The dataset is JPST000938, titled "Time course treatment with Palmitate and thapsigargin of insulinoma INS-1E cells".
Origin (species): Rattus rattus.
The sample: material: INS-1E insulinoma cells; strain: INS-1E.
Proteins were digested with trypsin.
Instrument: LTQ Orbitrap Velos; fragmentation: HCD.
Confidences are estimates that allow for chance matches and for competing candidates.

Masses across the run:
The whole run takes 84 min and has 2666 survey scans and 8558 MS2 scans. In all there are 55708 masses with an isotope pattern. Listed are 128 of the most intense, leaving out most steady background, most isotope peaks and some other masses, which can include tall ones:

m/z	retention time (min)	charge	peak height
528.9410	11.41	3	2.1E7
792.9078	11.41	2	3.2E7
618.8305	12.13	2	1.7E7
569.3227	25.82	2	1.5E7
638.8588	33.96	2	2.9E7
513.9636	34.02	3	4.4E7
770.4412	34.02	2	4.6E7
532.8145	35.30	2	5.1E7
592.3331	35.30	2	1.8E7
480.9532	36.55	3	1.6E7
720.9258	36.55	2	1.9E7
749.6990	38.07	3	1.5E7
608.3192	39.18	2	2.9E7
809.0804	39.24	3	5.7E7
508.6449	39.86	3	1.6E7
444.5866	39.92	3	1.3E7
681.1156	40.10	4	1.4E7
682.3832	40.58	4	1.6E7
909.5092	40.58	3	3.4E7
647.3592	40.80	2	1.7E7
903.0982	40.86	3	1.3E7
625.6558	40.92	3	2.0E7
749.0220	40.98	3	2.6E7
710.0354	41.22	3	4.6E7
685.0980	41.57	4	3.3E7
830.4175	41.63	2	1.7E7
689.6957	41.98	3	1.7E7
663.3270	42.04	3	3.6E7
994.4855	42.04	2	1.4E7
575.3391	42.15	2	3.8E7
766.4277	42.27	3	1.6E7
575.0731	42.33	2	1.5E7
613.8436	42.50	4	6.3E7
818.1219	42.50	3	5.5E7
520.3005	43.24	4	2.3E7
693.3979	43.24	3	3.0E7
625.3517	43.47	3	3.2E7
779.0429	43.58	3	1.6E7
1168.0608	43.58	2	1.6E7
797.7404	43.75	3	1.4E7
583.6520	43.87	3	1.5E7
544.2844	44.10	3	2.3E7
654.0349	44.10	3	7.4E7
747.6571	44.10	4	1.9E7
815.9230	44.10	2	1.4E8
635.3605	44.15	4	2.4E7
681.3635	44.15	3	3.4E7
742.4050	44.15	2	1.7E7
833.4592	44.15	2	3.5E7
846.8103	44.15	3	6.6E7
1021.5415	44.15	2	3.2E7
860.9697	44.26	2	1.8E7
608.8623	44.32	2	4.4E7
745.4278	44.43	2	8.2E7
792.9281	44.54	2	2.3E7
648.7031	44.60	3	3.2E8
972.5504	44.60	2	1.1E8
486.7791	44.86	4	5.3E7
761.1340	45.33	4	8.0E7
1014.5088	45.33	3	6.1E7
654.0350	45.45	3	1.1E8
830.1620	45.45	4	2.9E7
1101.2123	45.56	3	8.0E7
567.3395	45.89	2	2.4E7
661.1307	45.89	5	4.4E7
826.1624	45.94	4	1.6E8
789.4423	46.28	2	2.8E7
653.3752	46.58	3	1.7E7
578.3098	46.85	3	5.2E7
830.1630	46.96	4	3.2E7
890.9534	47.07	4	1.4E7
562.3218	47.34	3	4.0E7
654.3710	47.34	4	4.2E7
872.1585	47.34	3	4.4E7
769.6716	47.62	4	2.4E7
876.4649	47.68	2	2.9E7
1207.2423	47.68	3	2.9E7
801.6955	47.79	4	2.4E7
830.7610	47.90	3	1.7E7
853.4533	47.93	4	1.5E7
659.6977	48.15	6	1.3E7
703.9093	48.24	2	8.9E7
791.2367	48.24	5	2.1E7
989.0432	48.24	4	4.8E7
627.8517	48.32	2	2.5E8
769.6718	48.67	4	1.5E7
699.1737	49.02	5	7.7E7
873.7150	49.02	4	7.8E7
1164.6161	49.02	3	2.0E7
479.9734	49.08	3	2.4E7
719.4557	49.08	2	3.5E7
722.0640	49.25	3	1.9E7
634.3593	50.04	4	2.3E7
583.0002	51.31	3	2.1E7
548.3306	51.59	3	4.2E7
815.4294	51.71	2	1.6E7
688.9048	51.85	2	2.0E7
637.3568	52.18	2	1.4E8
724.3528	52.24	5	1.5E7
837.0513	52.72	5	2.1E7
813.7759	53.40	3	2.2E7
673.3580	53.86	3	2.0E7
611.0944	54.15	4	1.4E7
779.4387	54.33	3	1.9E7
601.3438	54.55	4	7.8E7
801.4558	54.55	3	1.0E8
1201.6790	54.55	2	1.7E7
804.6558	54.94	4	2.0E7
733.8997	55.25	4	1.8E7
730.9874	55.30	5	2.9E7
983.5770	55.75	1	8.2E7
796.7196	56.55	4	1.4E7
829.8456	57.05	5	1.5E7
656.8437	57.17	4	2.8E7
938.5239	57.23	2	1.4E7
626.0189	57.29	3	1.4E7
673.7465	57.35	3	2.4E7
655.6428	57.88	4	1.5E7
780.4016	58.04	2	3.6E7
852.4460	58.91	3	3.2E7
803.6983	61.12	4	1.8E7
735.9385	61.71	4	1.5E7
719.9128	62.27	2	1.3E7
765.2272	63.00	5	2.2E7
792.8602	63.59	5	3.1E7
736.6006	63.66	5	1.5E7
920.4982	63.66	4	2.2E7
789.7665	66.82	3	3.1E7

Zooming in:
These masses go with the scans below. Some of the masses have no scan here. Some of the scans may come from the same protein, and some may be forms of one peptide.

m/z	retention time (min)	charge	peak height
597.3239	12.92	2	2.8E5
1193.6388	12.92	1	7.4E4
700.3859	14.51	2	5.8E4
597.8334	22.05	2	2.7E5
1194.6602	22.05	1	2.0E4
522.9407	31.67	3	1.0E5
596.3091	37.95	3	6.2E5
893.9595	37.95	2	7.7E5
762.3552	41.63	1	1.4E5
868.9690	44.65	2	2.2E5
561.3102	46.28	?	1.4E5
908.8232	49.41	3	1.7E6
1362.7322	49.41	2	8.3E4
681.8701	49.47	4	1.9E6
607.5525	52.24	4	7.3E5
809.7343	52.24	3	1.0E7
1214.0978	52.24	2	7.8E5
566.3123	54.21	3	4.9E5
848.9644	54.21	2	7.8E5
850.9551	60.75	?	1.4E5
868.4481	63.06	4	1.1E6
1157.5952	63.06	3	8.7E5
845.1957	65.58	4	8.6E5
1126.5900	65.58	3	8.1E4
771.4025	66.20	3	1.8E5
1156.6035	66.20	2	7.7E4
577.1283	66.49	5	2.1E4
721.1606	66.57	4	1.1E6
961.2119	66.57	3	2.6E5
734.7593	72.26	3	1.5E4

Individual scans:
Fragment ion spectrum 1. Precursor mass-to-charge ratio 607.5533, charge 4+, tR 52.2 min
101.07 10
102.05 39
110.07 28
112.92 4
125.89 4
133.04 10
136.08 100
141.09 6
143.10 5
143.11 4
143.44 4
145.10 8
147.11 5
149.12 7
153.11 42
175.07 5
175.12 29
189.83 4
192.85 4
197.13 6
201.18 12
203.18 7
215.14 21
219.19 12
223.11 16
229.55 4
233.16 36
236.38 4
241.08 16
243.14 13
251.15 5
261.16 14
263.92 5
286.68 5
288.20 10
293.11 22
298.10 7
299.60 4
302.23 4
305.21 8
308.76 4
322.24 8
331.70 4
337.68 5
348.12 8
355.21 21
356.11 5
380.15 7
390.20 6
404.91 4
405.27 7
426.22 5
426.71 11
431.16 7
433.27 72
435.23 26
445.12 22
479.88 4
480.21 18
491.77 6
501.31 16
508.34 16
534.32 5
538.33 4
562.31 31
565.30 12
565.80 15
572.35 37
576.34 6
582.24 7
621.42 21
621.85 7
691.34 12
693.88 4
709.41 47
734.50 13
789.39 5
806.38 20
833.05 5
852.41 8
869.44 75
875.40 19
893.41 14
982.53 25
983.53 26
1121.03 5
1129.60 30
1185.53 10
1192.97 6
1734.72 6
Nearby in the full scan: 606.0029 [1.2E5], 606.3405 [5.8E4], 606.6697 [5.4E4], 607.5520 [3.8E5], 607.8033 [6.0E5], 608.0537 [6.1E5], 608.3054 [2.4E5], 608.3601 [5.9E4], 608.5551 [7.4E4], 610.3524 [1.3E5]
Peaks accounted for:
  175.12 y1
  288.20 y2
  501.31 y4
  572.35 y5
  286.68 y5^2+
  709.41 y6
  355.21 y6^2+
  869.44 y7
  435.23 y7^2+
  982.53 y8
  491.77 y8^2+
  1129.60 y9
  565.30 y9^2+
  621.85 y10^2+
  433.27 b1
  562.31 b2
  691.34 b3
  806.38 b4
  893.41 b5
  1185.53 b7
  852.41 y7-NH3
  426.71 y7-NH3^2+
  875.40 b5-H2O
  405.27 a1
  534.32 a2
  215.14 internal EI-CO
  233.16 internal IF-CO
  243.14 internal EI
  261.16 internal IF
  293.11 internal YE
  298.10 internal C(+57.02)H
  380.15 internal SYE
  390.20 internal EIF
  101.07 imm. Q
  102.05 imm. E
  110.07 imm. H
  133.04 imm. C(cam)
  136.08 imm. Y
  305.21 cleaved tag
  565.80 y9^2+ isotope
  983.53 y8 isotope
Best candidate: (+304.21)-QEEDSYEIFIC(+57.02)HANVIR
Confidence in the match: 99%
Also possible: n/a

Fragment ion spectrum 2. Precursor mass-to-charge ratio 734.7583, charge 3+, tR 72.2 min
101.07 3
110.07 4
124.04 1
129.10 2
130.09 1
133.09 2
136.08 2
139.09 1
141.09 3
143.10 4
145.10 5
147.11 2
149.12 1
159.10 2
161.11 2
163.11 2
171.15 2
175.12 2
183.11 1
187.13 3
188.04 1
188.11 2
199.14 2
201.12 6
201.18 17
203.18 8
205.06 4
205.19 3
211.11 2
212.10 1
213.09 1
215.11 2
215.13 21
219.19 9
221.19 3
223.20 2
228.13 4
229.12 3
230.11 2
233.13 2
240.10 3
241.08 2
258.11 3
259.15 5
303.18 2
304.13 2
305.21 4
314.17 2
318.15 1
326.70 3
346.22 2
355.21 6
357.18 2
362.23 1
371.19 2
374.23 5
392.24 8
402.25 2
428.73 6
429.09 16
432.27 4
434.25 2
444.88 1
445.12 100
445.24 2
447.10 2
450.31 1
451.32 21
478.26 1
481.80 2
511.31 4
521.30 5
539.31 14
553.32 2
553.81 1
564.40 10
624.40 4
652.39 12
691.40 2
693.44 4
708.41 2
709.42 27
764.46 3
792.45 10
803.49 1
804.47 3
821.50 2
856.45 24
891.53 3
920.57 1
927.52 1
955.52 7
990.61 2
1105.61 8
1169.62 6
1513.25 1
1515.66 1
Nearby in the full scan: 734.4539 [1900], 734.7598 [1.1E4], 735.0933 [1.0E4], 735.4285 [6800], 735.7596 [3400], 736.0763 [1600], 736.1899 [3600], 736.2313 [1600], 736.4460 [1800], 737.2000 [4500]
Peaks accounted for:
  451.32 y1
  564.40 y2
  693.44 y3
  821.50 y4
  920.57 y5
  392.24 b1
  539.31 b2
  652.39 b3
  709.42 b4
  856.45 b5
  955.52 b6
  1169.62 b8
  803.49 y4-H2O
  804.47 y4-NH3
  402.25 y4-H2O^2+
  521.30 b2-H2O
  691.40 b4-H2O
  792.45 b5-CH4SO
  891.53 b6-CH4SO
  1105.61 b8-CH4SO
  511.31 a2
  927.52 a6
  304.13 internal GM(+15.99)V
  314.17 internal VVD
  318.15 internal LGM(+15.99)
  357.18 internal VQE
  371.19 internal QEL
  101.07 imm. Q
  305.21 cleaved tag
Best candidate: (+304.21)-SFLGM(+15.99)VVDIVQELK(+304.21)
Confidence in the match: 99%
Also possible: n/a

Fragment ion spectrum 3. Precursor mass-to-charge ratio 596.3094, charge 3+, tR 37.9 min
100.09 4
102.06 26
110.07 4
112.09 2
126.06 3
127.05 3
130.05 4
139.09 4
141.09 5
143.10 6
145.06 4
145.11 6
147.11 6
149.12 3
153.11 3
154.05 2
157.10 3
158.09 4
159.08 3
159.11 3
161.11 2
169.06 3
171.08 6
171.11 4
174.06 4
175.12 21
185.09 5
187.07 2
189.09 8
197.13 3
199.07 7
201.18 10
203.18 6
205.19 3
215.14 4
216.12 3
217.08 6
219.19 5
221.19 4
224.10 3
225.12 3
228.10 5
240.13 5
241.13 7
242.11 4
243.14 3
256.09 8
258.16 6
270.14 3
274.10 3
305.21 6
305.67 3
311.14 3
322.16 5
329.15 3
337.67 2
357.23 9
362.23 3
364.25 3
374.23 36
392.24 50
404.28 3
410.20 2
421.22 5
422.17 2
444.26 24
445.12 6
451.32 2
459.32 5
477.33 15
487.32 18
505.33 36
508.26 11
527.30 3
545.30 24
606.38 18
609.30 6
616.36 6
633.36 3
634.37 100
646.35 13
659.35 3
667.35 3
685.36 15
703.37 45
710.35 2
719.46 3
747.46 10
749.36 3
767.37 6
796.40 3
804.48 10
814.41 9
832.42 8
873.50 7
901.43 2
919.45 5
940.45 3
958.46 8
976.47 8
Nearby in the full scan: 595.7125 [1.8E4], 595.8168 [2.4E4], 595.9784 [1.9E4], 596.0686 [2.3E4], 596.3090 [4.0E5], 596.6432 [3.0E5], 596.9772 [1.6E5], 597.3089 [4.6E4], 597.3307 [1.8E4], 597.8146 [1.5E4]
Peaks accounted for:
  175.12 y1
  322.16 y2
  421.22 y3
  508.26 y4
  609.30 y5
  710.35 y6
  767.37 y7
  392.24 b1
  505.33 b2
  634.37 b3
  747.46 b4
  804.48 b5
  158.09 y1-NH3
  258.16 y2-CH4SO
  357.23 y3-CH4SO
  444.26 y4-CH4SO
  545.30 y5-CH4SO
  646.35 y6-CH4SO
  703.37 y7-CH4SO
  749.36 y7-H2O
  832.42 y8-CH4SO
  919.45 y9-CH4SO
  976.47 y10-CH4SO
  487.32 b2-H2O
  616.36 b3-H2O
  873.50 b6-H2O
  364.25 a1
  477.33 a2
  606.38 a3
  719.46 a4
  127.05 internal GS-H2O
  145.06 internal GS
  159.08 internal GT
  169.06 internal EG-H2O
  171.08 internal TS-H2O
  171.11 internal LG
  187.07 internal EG
  189.09 internal TS
  199.07 internal SE-H2O
  215.14 internal LE-CO
  217.08 internal SE
  225.12 internal LE-H2O
  243.14 internal LE
  256.09 internal GSE-H2O
  274.10 internal GSE
  102.06 imm. E
  112.09 imm. R-NH3
  305.21 cleaved tag
Best candidate: (+304.21)-SLELGSEGTTSVM(+15.99)R
Confidence in the match: 99%
Also possible: n/a

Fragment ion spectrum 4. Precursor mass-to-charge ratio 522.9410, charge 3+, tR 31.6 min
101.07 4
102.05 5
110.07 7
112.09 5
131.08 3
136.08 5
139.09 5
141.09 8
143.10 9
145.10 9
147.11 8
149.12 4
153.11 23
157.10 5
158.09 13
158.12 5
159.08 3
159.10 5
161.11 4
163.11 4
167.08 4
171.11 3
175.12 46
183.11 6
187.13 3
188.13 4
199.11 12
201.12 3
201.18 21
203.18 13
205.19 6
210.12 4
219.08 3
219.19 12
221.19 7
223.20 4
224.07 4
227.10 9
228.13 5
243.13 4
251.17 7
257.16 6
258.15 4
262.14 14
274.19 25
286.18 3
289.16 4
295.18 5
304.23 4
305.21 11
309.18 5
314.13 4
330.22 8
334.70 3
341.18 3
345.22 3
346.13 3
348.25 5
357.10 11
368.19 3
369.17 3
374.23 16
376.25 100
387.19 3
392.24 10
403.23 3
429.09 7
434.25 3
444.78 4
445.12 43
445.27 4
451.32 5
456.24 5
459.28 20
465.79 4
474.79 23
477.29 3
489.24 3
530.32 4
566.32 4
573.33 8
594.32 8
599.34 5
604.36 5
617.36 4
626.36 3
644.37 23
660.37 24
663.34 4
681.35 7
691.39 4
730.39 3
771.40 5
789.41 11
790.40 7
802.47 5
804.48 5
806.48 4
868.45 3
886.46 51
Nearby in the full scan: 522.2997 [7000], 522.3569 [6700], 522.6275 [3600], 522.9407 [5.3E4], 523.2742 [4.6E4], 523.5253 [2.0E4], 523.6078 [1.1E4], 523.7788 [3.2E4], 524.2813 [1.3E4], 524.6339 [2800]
Peaks accounted for:
  175.12 y1
  274.19 y2
  403.23 y3
  573.33 y5
  660.37 y6
  789.41 y7
  886.46 y8
  376.25 b1
  594.32 b3
  681.35 b4
  158.09 y1-NH3
  257.16 y2-NH3
  771.40 y7-H2O
  868.45 y8-H2O
  459.28 b2-CH4SO
  530.32 b3-CH4SO
  617.36 b4-CH4SO
  663.34 b4-H2O
  348.25 a1
  566.32 a3
  258.15 internal SGL
  314.13 internal SPE
  387.19 internal ESGL
  102.05 imm. E
  112.09 imm. R-NH3
  305.21 cleaved tag
  790.40 y7 isotope
Best candidate: (+304.21)-AM(+15.99)ASPESGLEVR
Confidence in the match: 99%
Also possible: n/a

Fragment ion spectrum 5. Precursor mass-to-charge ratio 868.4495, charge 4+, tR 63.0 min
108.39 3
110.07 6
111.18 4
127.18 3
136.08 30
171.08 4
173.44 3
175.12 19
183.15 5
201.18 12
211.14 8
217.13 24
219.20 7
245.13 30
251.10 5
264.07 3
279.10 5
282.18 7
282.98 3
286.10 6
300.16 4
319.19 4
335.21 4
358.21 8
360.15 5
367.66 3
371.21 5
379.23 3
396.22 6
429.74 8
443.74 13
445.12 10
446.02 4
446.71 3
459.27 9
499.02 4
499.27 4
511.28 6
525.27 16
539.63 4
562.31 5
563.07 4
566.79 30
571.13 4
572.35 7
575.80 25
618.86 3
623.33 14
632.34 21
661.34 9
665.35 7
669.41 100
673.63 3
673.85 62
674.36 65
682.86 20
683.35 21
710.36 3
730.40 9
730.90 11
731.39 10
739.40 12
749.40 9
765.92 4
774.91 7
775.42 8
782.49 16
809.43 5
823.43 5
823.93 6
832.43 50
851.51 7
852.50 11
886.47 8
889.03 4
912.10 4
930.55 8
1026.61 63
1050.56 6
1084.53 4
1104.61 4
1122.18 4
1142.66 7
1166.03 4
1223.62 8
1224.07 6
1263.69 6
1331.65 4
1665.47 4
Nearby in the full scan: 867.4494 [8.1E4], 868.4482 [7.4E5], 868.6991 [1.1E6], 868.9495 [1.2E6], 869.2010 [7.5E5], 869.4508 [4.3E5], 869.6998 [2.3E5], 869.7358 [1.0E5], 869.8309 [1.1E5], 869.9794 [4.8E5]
Peaks accounted for:
  175.12 y1
  459.27 y4
  572.35 y5
  669.41 y6
  335.21 y6^2+
  782.49 y7
  1026.61 y9
  710.36 y12^2+
  749.40 b4
  886.47 b5
  443.74 b5^2+
  525.27 b6^2+
  575.80 b7^2+
  1263.69 b8
  632.34 b8^2+
  682.86 b9^2+
  739.40 b10^2+
  774.91 b11^2+
  832.43 b12^2+
  371.21 y3-NH3
  562.31 y10-H2O^2+
  731.39 b4-H2O
  566.79 b7-H2O^2+
  623.33 b8-H2O^2+
  673.85 b9-H2O^2+
  674.36 b9-NH3^2+
  730.40 b10-H2O^2+
  730.90 b10-NH3^2+
  765.92 b11-H2O^2+
  823.43 b12-H2O^2+
  823.93 b12-NH3^2+
  183.15 internal LP-CO
  211.14 internal LP
  217.13 internal PF-CO
  245.13 internal PF
  251.10 internal DY-CO
  279.10 internal DY
  282.18 internal PLA
  300.16 internal LAD
  358.21 internal PFL
  360.15 internal DPF
  396.22 internal PLAN
  110.07 imm. H
  136.08 imm. Y
  683.35 b9^2+ isotope
  775.42 b11^2+ isotope
Best candidate: (+304.21)-TQQSHYTLTLADLSSTDYDPFLPLANVR
Confidence in the match: 99%
Also possible: n/a

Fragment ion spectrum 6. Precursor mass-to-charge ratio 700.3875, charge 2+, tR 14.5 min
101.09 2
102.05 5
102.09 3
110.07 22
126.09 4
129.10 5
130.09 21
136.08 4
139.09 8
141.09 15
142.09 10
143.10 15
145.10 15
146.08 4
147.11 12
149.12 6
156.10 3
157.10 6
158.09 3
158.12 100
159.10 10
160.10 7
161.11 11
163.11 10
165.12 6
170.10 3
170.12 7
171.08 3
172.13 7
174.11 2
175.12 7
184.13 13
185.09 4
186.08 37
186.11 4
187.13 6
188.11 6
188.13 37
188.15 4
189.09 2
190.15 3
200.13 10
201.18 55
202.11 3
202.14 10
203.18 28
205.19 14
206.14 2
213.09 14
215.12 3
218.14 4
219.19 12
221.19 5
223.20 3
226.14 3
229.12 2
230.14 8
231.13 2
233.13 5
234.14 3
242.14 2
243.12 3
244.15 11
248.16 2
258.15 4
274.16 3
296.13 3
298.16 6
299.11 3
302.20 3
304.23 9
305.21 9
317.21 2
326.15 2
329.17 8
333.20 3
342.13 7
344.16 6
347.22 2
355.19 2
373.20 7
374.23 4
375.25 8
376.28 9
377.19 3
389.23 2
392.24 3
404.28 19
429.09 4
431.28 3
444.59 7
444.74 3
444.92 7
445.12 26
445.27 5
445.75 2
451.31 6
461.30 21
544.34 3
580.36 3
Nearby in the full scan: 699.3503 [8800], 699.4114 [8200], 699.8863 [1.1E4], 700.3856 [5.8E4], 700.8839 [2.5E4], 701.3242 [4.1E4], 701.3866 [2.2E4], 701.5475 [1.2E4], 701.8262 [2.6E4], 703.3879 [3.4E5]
Peaks accounted for:
  451.31 y1
  580.36 y2
  404.28 b1
  461.30 b2
  544.34 b3-CH4SO
  376.28 a1
  102.05 imm. E
  305.21 cleaved tag
Best candidate: (+304.21)-VGM(+15.99)PDEK(+304.21)
Confidence in the match: 90%
Also possible: n/a

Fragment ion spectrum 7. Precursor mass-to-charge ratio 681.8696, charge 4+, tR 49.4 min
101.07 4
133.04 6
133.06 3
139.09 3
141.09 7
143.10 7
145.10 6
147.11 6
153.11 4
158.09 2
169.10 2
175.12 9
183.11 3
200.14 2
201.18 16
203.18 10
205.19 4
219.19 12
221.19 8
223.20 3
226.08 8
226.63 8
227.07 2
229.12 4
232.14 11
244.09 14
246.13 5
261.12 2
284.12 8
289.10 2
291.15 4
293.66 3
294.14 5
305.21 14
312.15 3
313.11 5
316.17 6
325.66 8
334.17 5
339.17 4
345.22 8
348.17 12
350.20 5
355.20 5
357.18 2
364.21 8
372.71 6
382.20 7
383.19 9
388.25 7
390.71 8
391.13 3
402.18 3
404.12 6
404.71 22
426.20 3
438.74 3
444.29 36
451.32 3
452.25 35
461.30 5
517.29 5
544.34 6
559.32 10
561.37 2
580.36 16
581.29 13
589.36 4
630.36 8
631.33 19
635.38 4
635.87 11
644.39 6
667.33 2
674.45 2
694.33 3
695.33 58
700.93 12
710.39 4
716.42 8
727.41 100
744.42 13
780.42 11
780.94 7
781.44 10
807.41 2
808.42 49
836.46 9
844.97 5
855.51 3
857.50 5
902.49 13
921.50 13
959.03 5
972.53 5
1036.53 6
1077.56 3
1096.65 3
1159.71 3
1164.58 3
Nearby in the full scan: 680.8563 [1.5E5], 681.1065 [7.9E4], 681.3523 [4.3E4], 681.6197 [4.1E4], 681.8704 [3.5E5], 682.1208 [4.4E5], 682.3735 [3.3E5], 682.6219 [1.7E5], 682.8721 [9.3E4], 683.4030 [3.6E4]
Peaks accounted for:
  175.12 y1
  232.14 y2
  345.22 y3
  444.29 y4
  559.32 y5
  630.36 y6
  727.41 y7
  364.21 y7^2+
  1159.71 y8
  580.36 y8^2+
  644.39 y9^2+
  700.93 y10^2+
  780.94 y11^2+
  844.97 y12^2+
  902.49 y13^2+
  959.03 y14^2+
  452.25 b1
  581.29 b2
  695.33 b3
  808.42 b4
  921.50 b5
  1036.53 b6
  1164.58 b7
  158.09 y1-NH3
  710.39 y7-NH3
  635.38 y9-H2O^2+
  635.87 y9-NH3^2+
  836.46 y12-NH3^2+
  517.29 b2-CH4SO
  631.33 b3-CH4SO
  744.42 b4-CH4SO
  857.50 b5-CH4SO
  972.53 b6-CH4SO
  780.42 a4
  169.10 internal PA
  226.08 internal EN-H2O
  229.12 internal ID
  244.09 internal EN
  284.12 internal PAD
  289.10 internal QC(+57.02)
  339.17 internal ENI-H2O
  357.18 internal ENI
  383.19 internal PADV
  402.18 internal QC(+57.02)L
  404.12 internal DQC(+57.02)
  561.37 internal QK(+304.21)
  674.45 internal LQK(+304.21)
  716.42 internal K(+304.21)PAD
  101.07 imm. Q
  133.04 imm. C(cam)
  305.21 cleaved tag
  781.44 y11^2+ isotope
Best candidate: (+304.21)-M(+15.99)ENIIDQC(+57.02)LQK(+304.21)PADVIGR
Confidence in the match: 99%
Also possible: n/a

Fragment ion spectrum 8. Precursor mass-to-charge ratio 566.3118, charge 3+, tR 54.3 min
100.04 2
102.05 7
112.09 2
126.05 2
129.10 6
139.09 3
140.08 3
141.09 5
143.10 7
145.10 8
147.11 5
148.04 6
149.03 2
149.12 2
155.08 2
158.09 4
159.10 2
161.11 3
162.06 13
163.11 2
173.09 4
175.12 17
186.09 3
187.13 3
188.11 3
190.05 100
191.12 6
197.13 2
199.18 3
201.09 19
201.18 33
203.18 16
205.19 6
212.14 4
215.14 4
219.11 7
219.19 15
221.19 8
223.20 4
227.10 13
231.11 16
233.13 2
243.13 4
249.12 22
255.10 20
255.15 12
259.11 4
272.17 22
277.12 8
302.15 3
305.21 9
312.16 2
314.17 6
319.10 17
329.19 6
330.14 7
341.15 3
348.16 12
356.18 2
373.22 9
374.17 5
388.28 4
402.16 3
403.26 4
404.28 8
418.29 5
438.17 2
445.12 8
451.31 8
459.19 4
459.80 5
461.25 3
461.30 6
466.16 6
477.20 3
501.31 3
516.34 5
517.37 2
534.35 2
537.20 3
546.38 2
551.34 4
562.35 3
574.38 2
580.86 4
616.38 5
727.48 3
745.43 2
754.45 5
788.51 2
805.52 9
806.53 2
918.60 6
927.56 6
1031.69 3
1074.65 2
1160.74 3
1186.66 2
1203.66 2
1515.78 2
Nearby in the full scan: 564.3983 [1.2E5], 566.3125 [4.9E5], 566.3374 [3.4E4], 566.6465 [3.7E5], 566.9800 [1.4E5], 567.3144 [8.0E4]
Peaks accounted for:
  175.12 y1
  272.17 y2
  373.22 y3
  805.52 y4
  403.26 y4^2+
  918.60 y5
  459.80 y5^2+
  1031.69 y6
  516.34 y6^2+
  1160.74 y7
  580.86 y7^2+
  616.38 y8^2+
  754.45 y10^2+
  190.05 b1
  319.10 b2
  466.16 b3
  537.20 b4
  158.09 y1-NH3
  255.15 y2-NH3
  745.43 y10-H2O^2+
  255.10 b2-CH4SO
  402.16 b3-CH4SO
  162.06 a1
  438.17 a3
  314.17 internal AEL
  330.14 internal EFA-H2O
  348.16 internal EFA
  477.20 internal EFAE
  788.51 internal ELIK(+304.21)
  102.05 imm. E
  112.09 imm. R-NH3
  305.21 cleaved tag
  806.53 y4 isotope
Best candidate: (+42.01)-M(+15.99)EFAELIK(+304.21)TPR
Confidence in the match: 99%
Also possible: n/a

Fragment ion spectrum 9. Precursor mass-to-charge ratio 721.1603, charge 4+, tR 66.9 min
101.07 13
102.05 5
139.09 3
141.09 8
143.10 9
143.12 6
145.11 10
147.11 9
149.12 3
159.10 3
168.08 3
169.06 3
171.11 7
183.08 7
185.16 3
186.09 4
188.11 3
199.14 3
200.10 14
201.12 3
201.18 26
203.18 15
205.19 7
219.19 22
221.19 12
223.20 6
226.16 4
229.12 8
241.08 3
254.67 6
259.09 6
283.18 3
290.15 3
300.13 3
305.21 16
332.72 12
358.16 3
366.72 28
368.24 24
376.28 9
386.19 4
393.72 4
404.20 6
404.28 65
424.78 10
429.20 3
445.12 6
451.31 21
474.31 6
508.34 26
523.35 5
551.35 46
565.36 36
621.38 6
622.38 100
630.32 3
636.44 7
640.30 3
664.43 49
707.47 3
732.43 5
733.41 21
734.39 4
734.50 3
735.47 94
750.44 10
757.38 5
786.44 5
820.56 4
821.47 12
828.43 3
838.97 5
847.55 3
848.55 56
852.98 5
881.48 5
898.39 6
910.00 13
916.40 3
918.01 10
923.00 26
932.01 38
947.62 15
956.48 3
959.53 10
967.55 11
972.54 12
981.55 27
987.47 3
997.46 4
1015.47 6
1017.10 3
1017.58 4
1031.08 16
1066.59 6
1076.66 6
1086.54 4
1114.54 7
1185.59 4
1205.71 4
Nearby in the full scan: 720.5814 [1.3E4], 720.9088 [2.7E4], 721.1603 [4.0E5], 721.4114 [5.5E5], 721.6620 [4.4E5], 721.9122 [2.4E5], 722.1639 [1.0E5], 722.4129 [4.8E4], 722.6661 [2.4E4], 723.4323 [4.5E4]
Peaks accounted for:
  451.31 y1
  226.16 y1^2+
  508.34 y2
  254.67 y2^2+
  565.36 y3
  283.18 y3^2+
  622.38 y4
  750.44 y5
  821.47 y6
  838.97 y14^2+
  404.28 b1
  551.35 b2
  664.43 b3
  735.47 b4
  848.55 b5
  947.62 b6
  1076.66 b7
  1205.71 b8
  852.98 b12^2+
  881.48 b13^2+
  932.01 b14^2+
  981.55 b15^2+
  1031.08 b16^2+
  1066.59 b17^2+
  733.41 y5-NH3
  923.00 b14-H2O^2+
  972.54 b15-H2O^2+
  376.28 a1
  523.35 a2
  636.44 a3
  707.47 a4
  820.56 a5
  143.12 internal VA-CO
  171.11 internal VA
  186.09 internal QG
  199.14 internal VV
  200.10 internal AQ
  201.12 internal TV
  229.12 internal VE
  241.08 internal EE-H2O
  259.09 internal EE
  300.13 internal QGGG
  358.16 internal VEE
  101.07 imm. Q
  102.05 imm. E
  305.21 cleaved tag
Best candidate: (+304.21)-VFLALVEEVEDRGTVVAQGGGK(+304.21)
Confidence in the match: 99%
Also possible: n/a

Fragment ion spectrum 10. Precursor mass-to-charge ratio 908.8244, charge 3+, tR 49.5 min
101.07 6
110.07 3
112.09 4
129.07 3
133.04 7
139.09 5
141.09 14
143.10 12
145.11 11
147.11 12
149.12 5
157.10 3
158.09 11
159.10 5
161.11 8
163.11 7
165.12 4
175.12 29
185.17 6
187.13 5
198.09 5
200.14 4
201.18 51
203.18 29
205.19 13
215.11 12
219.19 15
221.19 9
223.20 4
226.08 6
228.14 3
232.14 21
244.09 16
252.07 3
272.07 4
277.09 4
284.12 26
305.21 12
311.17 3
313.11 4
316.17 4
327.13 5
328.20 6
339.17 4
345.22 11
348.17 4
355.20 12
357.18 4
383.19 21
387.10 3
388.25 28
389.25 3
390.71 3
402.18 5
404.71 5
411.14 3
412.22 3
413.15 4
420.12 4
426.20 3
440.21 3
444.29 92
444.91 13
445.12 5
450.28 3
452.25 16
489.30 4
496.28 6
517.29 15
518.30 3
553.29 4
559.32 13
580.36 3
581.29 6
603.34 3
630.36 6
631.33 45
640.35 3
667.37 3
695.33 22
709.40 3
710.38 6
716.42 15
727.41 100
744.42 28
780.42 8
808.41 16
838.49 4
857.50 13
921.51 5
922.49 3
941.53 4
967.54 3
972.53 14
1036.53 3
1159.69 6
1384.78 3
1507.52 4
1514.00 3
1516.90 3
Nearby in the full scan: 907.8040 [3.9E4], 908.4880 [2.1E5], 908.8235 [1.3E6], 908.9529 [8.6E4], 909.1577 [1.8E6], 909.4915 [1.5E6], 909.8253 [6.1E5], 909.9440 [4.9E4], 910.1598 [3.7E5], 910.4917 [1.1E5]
Same neutral mass as scan 7, at another charge and at about the same time. Recurring here: that scan's y2, y3, y4, y5, y6, y7, y8 and y8^2+.
Peaks accounted for:
  175.12 y1
  232.14 y2
  345.22 y3
  444.29 y4
  559.32 y5
  630.36 y6
  727.41 y7
  1159.69 y8
  580.36 y8^2+
  452.25 b1
  581.29 b2
  695.33 b3
  808.41 b4
  921.51 b5
  1036.53 b6
  158.09 y1-NH3
  215.11 y2-NH3
  328.20 y3-NH3
  709.40 y7-H2O
  710.38 y7-NH3
  355.20 y7-H2O^2+
  517.29 b2-CH4SO
  631.33 b3-CH4SO
  744.42 b4-CH4SO
  857.50 b5-CH4SO
  972.53 b6-CH4SO
  553.29 a2
  780.42 a4
  284.12 internal PAD
  339.17 internal ENI-H2O
  357.18 internal ENI
  383.19 internal PADV
  402.18 internal QC(+57.02)L
  496.28 internal PADVI
  716.42 internal K(+304.21)PAD
  101.07 imm. Q
  112.09 imm. R-NH3
  133.04 imm. C(cam)
  305.21 cleaved tag
  518.30 b2-CH4SO isotope
Best candidate: (+304.21)-M(+15.99)ENIIDQC(+57.02)LQK(+304.21)PADVIGR
Confidence in the match: 99%
Also possible: n/a

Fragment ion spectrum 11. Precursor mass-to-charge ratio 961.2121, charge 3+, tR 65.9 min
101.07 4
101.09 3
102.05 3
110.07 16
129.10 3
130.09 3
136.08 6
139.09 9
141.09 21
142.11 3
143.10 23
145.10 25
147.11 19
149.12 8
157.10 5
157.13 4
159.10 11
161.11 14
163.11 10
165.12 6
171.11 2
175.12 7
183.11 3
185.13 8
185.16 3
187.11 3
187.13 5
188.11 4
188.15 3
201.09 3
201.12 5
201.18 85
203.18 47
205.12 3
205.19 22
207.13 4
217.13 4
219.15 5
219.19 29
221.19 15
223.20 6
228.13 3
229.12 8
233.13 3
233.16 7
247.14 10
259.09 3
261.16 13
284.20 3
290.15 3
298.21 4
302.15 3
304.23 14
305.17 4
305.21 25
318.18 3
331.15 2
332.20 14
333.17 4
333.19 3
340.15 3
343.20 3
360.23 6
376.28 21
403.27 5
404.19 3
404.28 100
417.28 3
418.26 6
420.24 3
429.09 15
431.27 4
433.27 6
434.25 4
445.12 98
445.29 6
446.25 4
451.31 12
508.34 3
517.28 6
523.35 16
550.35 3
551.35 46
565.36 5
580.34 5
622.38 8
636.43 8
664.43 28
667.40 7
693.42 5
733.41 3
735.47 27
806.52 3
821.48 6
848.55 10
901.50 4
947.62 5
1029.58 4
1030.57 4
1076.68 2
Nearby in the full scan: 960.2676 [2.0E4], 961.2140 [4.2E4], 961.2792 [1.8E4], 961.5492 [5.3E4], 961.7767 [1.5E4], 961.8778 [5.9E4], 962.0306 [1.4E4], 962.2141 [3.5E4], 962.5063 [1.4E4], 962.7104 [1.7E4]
Same neutral mass as scan 9, in a different charge state. The peaks in common include scan 9's b4, b5, b6, y1, y2, y3, y4 and y6.
Peaks accounted for:
  451.31 y1
  508.34 y2
  565.36 y3
  622.38 y4
  821.48 y6
  667.40 y11^2+
  404.28 b1
  551.35 b2
  664.43 b3
  735.47 b4
  848.55 b5
  947.62 b6
  733.41 y5-NH3
  580.34 y10-H2O^2+
  376.28 a1
  523.35 a2
  636.43 a3
  284.20 internal ALV
  298.21 internal LAL
  332.20 internal FLA
  445.29 internal FLAL
  101.07 imm. Q
  102.05 imm. E
  305.21 cleaved tag
Best candidate: (+304.21)-VFLALVEEVEDRGTVVAQGGGK(+304.21)
Confidence in the match: 99%
Also possible: n/a

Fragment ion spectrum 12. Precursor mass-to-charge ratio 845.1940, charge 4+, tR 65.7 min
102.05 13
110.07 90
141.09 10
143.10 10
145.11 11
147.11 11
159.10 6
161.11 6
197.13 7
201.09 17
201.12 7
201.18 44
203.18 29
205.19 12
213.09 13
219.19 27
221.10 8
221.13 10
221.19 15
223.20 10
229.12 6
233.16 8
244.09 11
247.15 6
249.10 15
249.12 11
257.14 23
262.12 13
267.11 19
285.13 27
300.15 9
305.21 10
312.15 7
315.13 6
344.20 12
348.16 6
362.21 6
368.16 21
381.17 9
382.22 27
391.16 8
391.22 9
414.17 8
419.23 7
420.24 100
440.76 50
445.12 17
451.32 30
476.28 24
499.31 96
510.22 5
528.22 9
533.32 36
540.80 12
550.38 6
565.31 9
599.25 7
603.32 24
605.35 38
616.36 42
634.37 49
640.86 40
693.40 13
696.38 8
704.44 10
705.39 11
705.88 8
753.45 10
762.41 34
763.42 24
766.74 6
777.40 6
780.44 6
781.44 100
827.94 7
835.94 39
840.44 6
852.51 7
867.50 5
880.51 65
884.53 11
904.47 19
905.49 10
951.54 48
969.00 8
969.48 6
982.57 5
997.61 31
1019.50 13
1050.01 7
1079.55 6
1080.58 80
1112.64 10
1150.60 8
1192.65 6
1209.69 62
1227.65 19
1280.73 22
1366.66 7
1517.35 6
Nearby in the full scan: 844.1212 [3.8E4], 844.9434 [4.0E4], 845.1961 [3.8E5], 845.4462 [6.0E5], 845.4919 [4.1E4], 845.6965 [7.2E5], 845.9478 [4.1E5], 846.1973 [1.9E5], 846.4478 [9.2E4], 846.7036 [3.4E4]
Peaks accounted for:
  451.32 y1
  884.53 y4
  997.61 y5
  499.31 y5^2+
  1112.64 y6
  1209.69 y7
  605.35 y7^2+
  1280.73 y8
  640.86 y8^2+
  705.39 y9^2+
  762.41 y10^2+
  835.94 y11^2+
  904.47 y12^2+
  603.32 y12^3+
  969.00 y13^2+
  1019.50 y14^2+
  766.74 y16^3+
  420.24 b1
  533.32 b2
  634.37 b3
  781.44 b4
  880.51 b5
  951.54 b6
  1080.58 b7
  1227.65 b8
  704.44 y3-NH3
  867.50 y4-NH3
  1192.65 y7-NH3
  696.38 y9-H2O^2+
  616.36 b3-H2O
  763.42 b4-H2O
  753.45 a4
  852.51 a5
  201.09 internal AE
  201.12 internal DL-CO
  213.09 internal PD
  221.13 internal TF-CO
  229.12 internal DL
  244.09 internal NE
  247.15 internal FV
  249.10 internal EH-H2O
  249.12 internal TF
  257.14 internal HF-CO
  262.12 internal FN
  267.11 internal EH
  285.13 internal HF
  300.15 internal VAE
  315.13 internal NEA
  344.20 internal ITF-H2O
  348.16 internal AEF
  362.21 internal ITF
  368.16 internal TEH
  391.16 internal FNE
  414.17 internal EHF
  419.23 internal TFVA
  528.22 internal EHFN
  102.05 imm. E
  110.07 imm. H
  305.21 cleaved tag
  705.88 y9^2+ isotope
  969.48 y13^2+ isotope
Best candidate: (+304.21)-DITFVAEFLTEHFNEAPDLYNRK(+304.21)
Confidence in the match: 99%
Also possible: n/a

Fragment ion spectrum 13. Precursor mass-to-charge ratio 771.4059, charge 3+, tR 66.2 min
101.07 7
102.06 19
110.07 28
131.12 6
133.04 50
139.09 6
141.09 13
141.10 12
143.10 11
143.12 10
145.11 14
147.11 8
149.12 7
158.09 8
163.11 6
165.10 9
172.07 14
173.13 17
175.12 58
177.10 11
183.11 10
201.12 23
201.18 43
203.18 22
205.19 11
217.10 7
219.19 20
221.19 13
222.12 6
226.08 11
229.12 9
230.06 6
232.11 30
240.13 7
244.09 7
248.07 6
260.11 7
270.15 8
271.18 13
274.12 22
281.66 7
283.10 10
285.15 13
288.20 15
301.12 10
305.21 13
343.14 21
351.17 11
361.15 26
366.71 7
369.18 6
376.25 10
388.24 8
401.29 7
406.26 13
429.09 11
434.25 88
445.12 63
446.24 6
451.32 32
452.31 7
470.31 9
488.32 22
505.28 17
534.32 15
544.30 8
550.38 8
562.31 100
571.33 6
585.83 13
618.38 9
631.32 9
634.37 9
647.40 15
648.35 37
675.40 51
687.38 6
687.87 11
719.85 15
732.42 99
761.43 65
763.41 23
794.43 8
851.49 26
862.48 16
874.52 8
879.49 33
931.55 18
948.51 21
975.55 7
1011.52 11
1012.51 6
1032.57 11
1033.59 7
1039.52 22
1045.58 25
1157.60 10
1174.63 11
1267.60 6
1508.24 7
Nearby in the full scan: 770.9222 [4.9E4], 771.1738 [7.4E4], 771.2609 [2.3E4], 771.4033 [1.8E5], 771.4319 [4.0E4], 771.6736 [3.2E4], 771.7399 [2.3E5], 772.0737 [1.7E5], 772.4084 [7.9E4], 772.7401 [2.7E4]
Peaks accounted for:
  175.12 y1
  288.20 y2
  401.29 y3
  488.32 y4
  648.35 y5
  761.43 y6
  874.52 y7
  931.55 y8
  1045.58 y9
  1174.63 y10
  434.25 b1
  562.31 b2
  675.40 b3
  732.42 b4
  879.49 b5
  1039.52 b6
  158.09 y1-NH3
  271.18 y2-NH3
  470.31 y4-H2O
  631.32 y5-NH3
  1157.60 y10-NH3
  544.30 b2-H2O
  406.26 a1
  534.32 a2
  647.40 a3
  851.49 a5
  1011.52 a6
  172.07 internal NG
  173.13 internal SL-CO
  183.11 internal SL-H2O
  201.12 internal SL
  226.08 internal EN-H2O
  229.12 internal VE
  230.06 internal C(+57.02)S-H2O
  232.11 internal C(+57.02)V-CO
  244.09 internal EN
  248.07 internal C(+57.02)S
  260.11 internal C(+57.02)V
  274.12 internal IC(+57.02)
  283.10 internal ENG-H2O
  285.15 internal NGI
  301.12 internal ENG
  343.14 internal IC(+57.02)S-H2O
  361.15 internal IC(+57.02)S
  446.24 internal QLGF
  101.07 imm. Q
  102.06 imm. E
  133.04 imm. C(cam)
  305.21 cleaved tag
  1012.51 a6 isotope
Best candidate: (+304.21)-EQLGFC(+57.02)VENGIIC(+57.02)SLLR
Confidence in the match: 99%
Also possible: n/a

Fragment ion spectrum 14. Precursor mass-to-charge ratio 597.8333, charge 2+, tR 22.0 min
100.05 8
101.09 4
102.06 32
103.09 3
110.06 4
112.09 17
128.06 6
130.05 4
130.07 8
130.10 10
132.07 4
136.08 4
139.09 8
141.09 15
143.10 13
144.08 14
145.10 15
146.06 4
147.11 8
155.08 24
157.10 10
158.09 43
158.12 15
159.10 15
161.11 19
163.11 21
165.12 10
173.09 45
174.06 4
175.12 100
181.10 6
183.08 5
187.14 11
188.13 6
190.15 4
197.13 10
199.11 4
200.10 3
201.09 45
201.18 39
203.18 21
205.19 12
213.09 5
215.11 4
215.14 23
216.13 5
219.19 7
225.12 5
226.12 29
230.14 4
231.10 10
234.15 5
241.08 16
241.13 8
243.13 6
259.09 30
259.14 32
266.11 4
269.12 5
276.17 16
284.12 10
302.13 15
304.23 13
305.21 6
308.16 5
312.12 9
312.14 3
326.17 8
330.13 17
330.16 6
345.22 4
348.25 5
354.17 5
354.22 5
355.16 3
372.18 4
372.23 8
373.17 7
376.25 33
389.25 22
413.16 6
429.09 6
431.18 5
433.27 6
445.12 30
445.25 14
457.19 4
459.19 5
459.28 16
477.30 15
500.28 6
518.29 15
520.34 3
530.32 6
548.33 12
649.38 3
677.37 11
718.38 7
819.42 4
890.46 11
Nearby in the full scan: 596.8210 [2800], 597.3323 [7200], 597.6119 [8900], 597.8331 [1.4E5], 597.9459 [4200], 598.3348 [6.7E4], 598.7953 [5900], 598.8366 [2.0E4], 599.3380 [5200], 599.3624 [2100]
Peaks accounted for:
  175.12 y1
  276.17 y2
  389.25 y3
  518.29 y4
  718.38 y6
  819.42 y7
  376.25 b1
  477.30 b2
  548.33 b3
  677.37 b4
  158.09 y1-NH3
  259.14 y2-NH3
  372.23 y3-NH3
  500.28 y4-H2O
  459.28 b2-H2O
  530.32 b3-H2O
  348.25 a1
  520.34 a3
  649.38 a4
  284.12 internal TAE-H2O
  302.13 internal TAE
  312.12 internal AEE-H2O
  330.13 internal AEE
  354.17 internal EEL-H2O
  372.18 internal EEL
  431.18 internal TAEE
  102.06 imm. E
  112.09 imm. R-NH3
  305.21 cleaved tag
Best candidate: (+304.21)-ATAEELTR
Confidence in the match: 99%
Also possible: n/a

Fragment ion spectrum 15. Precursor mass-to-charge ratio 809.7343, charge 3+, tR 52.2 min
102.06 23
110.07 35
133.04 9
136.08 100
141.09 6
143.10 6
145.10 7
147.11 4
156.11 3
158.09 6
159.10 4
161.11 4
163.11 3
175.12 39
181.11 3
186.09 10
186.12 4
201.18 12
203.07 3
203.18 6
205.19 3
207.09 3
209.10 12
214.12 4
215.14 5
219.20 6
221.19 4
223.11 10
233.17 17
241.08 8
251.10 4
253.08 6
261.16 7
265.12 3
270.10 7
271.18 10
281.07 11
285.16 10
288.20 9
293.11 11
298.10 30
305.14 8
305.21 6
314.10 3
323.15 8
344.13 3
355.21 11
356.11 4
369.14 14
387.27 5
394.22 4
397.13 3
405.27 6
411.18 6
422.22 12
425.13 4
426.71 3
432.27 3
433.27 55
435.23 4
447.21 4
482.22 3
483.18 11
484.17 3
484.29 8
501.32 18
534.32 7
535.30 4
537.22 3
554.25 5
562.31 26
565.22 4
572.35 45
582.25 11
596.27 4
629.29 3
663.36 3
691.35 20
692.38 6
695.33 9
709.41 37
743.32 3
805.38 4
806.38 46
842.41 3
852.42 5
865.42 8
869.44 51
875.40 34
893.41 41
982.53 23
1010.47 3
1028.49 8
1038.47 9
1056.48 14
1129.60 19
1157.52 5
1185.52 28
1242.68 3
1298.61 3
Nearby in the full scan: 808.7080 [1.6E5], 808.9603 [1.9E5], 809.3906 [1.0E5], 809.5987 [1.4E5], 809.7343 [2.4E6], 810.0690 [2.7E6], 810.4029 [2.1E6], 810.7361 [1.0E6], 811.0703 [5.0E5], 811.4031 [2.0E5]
The same neutral mass as scan 1, at another charge and at about the same time. The peaks in common include that scan's y4, y5, y6, y6^2+, y7, y7^2+, y8 and y9.
Peaks accounted for:
  175.12 y1
  288.20 y2
  387.27 y3
  501.32 y4
  572.35 y5
  709.41 y6
  355.21 y6^2+
  869.44 y7
  435.23 y7^2+
  982.53 y8
  1129.60 y9
  1242.68 y10
  433.27 b1
  562.31 b2
  691.35 b3
  806.38 b4
  893.41 b5
  1056.48 b6
  1185.52 b7
  1298.61 b8
  158.09 y1-NH3
  271.18 y2-NH3
  484.29 y4-NH3
  692.38 y6-NH3
  852.42 y7-NH3
  426.71 y7-NH3^2+
  875.40 b5-H2O
  1038.47 b6-H2O
  405.27 a1
  534.32 a2
  663.36 a3
  865.42 a5
  1028.49 a6
  1157.52 a7
  181.11 internal HA-CO
  186.09 internal AN
  186.12 internal NV-CO
  203.07 internal DS
  209.10 internal HA
  214.12 internal NV
  223.11 internal SY-CO
  233.17 internal IF-CO
  251.10 internal SY
  261.16 internal IF
  265.12 internal YE-CO
  270.10 internal C(+57.02)H-CO
  285.16 internal ANV
  293.11 internal YE
  298.10 internal C(+57.02)H
  323.15 internal HAN
  369.14 internal C(+57.02)HA
  411.18 internal IC(+57.02)H
  422.22 internal HANV
  482.22 internal IC(+57.02)HA
  483.18 internal C(+57.02)HAN
  102.06 imm. E
  110.07 imm. H
  133.04 imm. C(cam)
  136.08 imm. Y
  305.21 cleaved tag
Best candidate: (+304.21)-QEEDSYEIFIC(+57.02)HANVIR
Confidence in the match: 99%
Also possible: n/a

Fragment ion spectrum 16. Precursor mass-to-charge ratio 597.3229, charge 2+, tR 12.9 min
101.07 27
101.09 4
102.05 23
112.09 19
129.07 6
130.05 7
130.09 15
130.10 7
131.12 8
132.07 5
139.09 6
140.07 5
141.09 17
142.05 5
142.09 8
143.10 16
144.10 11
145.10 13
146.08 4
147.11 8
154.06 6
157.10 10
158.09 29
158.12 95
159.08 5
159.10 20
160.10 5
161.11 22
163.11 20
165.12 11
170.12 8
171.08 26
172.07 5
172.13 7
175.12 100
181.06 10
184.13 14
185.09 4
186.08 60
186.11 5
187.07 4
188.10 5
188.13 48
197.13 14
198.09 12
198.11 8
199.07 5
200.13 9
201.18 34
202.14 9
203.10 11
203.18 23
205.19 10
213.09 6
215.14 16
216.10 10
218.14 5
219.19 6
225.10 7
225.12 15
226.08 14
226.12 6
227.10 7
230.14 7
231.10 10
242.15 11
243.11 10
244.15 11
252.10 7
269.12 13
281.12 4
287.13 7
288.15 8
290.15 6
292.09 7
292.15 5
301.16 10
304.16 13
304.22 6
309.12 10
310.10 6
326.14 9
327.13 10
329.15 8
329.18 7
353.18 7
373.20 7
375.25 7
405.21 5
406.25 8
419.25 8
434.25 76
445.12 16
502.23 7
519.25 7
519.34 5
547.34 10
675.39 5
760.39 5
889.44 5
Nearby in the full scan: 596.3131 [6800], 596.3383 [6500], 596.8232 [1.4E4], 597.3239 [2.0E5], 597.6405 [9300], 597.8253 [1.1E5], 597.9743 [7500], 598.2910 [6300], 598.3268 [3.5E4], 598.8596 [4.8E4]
Peaks accounted for:
  175.12 y1
  304.16 y2
  405.21 y3
  519.25 y4
  760.39 y6
  434.25 b1
  547.34 b2
  675.39 b3
  158.09 y1-NH3
  287.13 y2-NH3
  502.23 y4-NH3
  406.25 a1
  519.34 a2
  101.07 imm. Q
  102.05 imm. E
  112.09 imm. R-NH3
Best candidate: (+304.21)-ELQNTER
Confidence in the match: 95%
Also possible: n/a

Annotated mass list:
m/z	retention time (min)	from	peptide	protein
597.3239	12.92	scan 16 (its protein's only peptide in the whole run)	(+304.21)-ELQNTER	Upf2 (rests on one peptide)
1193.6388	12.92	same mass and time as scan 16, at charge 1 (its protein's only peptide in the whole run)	(+304.21)-ELQNTER	Upf2 (rests on one peptide)
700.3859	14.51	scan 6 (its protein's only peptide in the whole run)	(+304.21)-VGM(+15.99)PDEK(+304.21)	Chd6 (rests on one peptide)
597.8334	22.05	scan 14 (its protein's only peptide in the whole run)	(+304.21)-ATAEELTR	Rassf8 (rests on one peptide)
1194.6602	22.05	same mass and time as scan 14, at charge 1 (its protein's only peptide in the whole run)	(+304.21)-ATAEELTR	Rassf8 (rests on one peptide)
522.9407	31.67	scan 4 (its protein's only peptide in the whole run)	(+304.21)-AM(+15.99)ASPESGLEVR	Dvl3 (rests on one peptide)
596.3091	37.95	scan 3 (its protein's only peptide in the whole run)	(+304.21)-SLELGSEGTTSVM(+15.99)R	Cep131 (rests on one peptide)
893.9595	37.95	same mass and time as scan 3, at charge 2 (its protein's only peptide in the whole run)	(+304.21)-SLELGSEGTTSVM(+15.99)R	Cep131 (rests on one peptide)
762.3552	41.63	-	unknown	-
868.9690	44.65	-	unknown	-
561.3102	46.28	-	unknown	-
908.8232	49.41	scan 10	(+304.21)-M(+15.99)ENIIDQC(+57.02)LQK(+304.21)PADVIGR	Anapc4
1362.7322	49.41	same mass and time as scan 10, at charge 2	(+304.21)-M(+15.99)ENIIDQC(+57.02)LQK(+304.21)PADVIGR	Anapc4
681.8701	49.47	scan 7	(+304.21)-M(+15.99)ENIIDQC(+57.02)LQK(+304.21)PADVIGR	Anapc4
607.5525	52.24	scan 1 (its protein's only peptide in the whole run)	(+304.21)-QEEDSYEIFIC(+57.02)HANVIR	Pgam5 (rests on one peptide)
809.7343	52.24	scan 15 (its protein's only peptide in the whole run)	(+304.21)-QEEDSYEIFIC(+57.02)HANVIR	Pgam5 (rests on one peptide)
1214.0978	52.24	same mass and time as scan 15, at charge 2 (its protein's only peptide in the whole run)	(+304.21)-QEEDSYEIFIC(+57.02)HANVIR	Pgam5 (rests on one peptide)
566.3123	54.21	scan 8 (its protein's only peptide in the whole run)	(+42.01)-M(+15.99)EFAELIK(+304.21)TPR	Mtmr9 (rests on one peptide)
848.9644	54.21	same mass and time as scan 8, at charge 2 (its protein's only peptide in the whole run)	(+42.01)-M(+15.99)EFAELIK(+304.21)TPR	Mtmr9 (rests on one peptide)
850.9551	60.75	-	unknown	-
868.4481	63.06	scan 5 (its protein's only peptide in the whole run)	(+304.21)-TQQSHYTLTLADLSSTDYDPFLPLANVR	Ralgapa2 (rests on one peptide)
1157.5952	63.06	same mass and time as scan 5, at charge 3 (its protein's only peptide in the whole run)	(+304.21)-TQQSHYTLTLADLSSTDYDPFLPLANVR	Ralgapa2 (rests on one peptide)
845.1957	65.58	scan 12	(+304.21)-DITFVAEFLTEHFNEAPDLYNRK(+304.21)	Anapc4
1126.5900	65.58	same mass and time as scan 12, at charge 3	(+304.21)-DITFVAEFLTEHFNEAPDLYNRK(+304.21)	Anapc4
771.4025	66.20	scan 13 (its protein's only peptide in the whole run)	(+304.21)-EQLGFC(+57.02)VENGIIC(+57.02)SLLR	Apba3 (rests on one peptide)
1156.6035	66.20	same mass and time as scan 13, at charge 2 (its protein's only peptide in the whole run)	(+304.21)-EQLGFC(+57.02)VENGIIC(+57.02)SLLR	Apba3 (rests on one peptide)
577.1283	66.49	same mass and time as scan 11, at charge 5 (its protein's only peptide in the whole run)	(+304.21)-VFLALVEEVEDRGTVVAQGGGK(+304.21)	Unc45a (rests on one peptide)
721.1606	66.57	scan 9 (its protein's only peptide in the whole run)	(+304.21)-VFLALVEEVEDRGTVVAQGGGK(+304.21)	Unc45a (rests on one peptide)
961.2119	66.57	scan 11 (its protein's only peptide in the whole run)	(+304.21)-VFLALVEEVEDRGTVVAQGGGK(+304.21)	Unc45a (rests on one peptide)
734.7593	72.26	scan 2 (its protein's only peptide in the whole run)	(+304.21)-SFLGM(+15.99)VVDIVQELK(+304.21)	Pdxk (rests on one peptide)

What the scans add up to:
- Scans 7, 10 and 12: 2 peptides of Anaphase-promoting complex subunit 4 (Anapc4, A0ABK0LM14, Rattus norvegicus). These scans cover residues 458-480 and 543-560 of its 821 residues.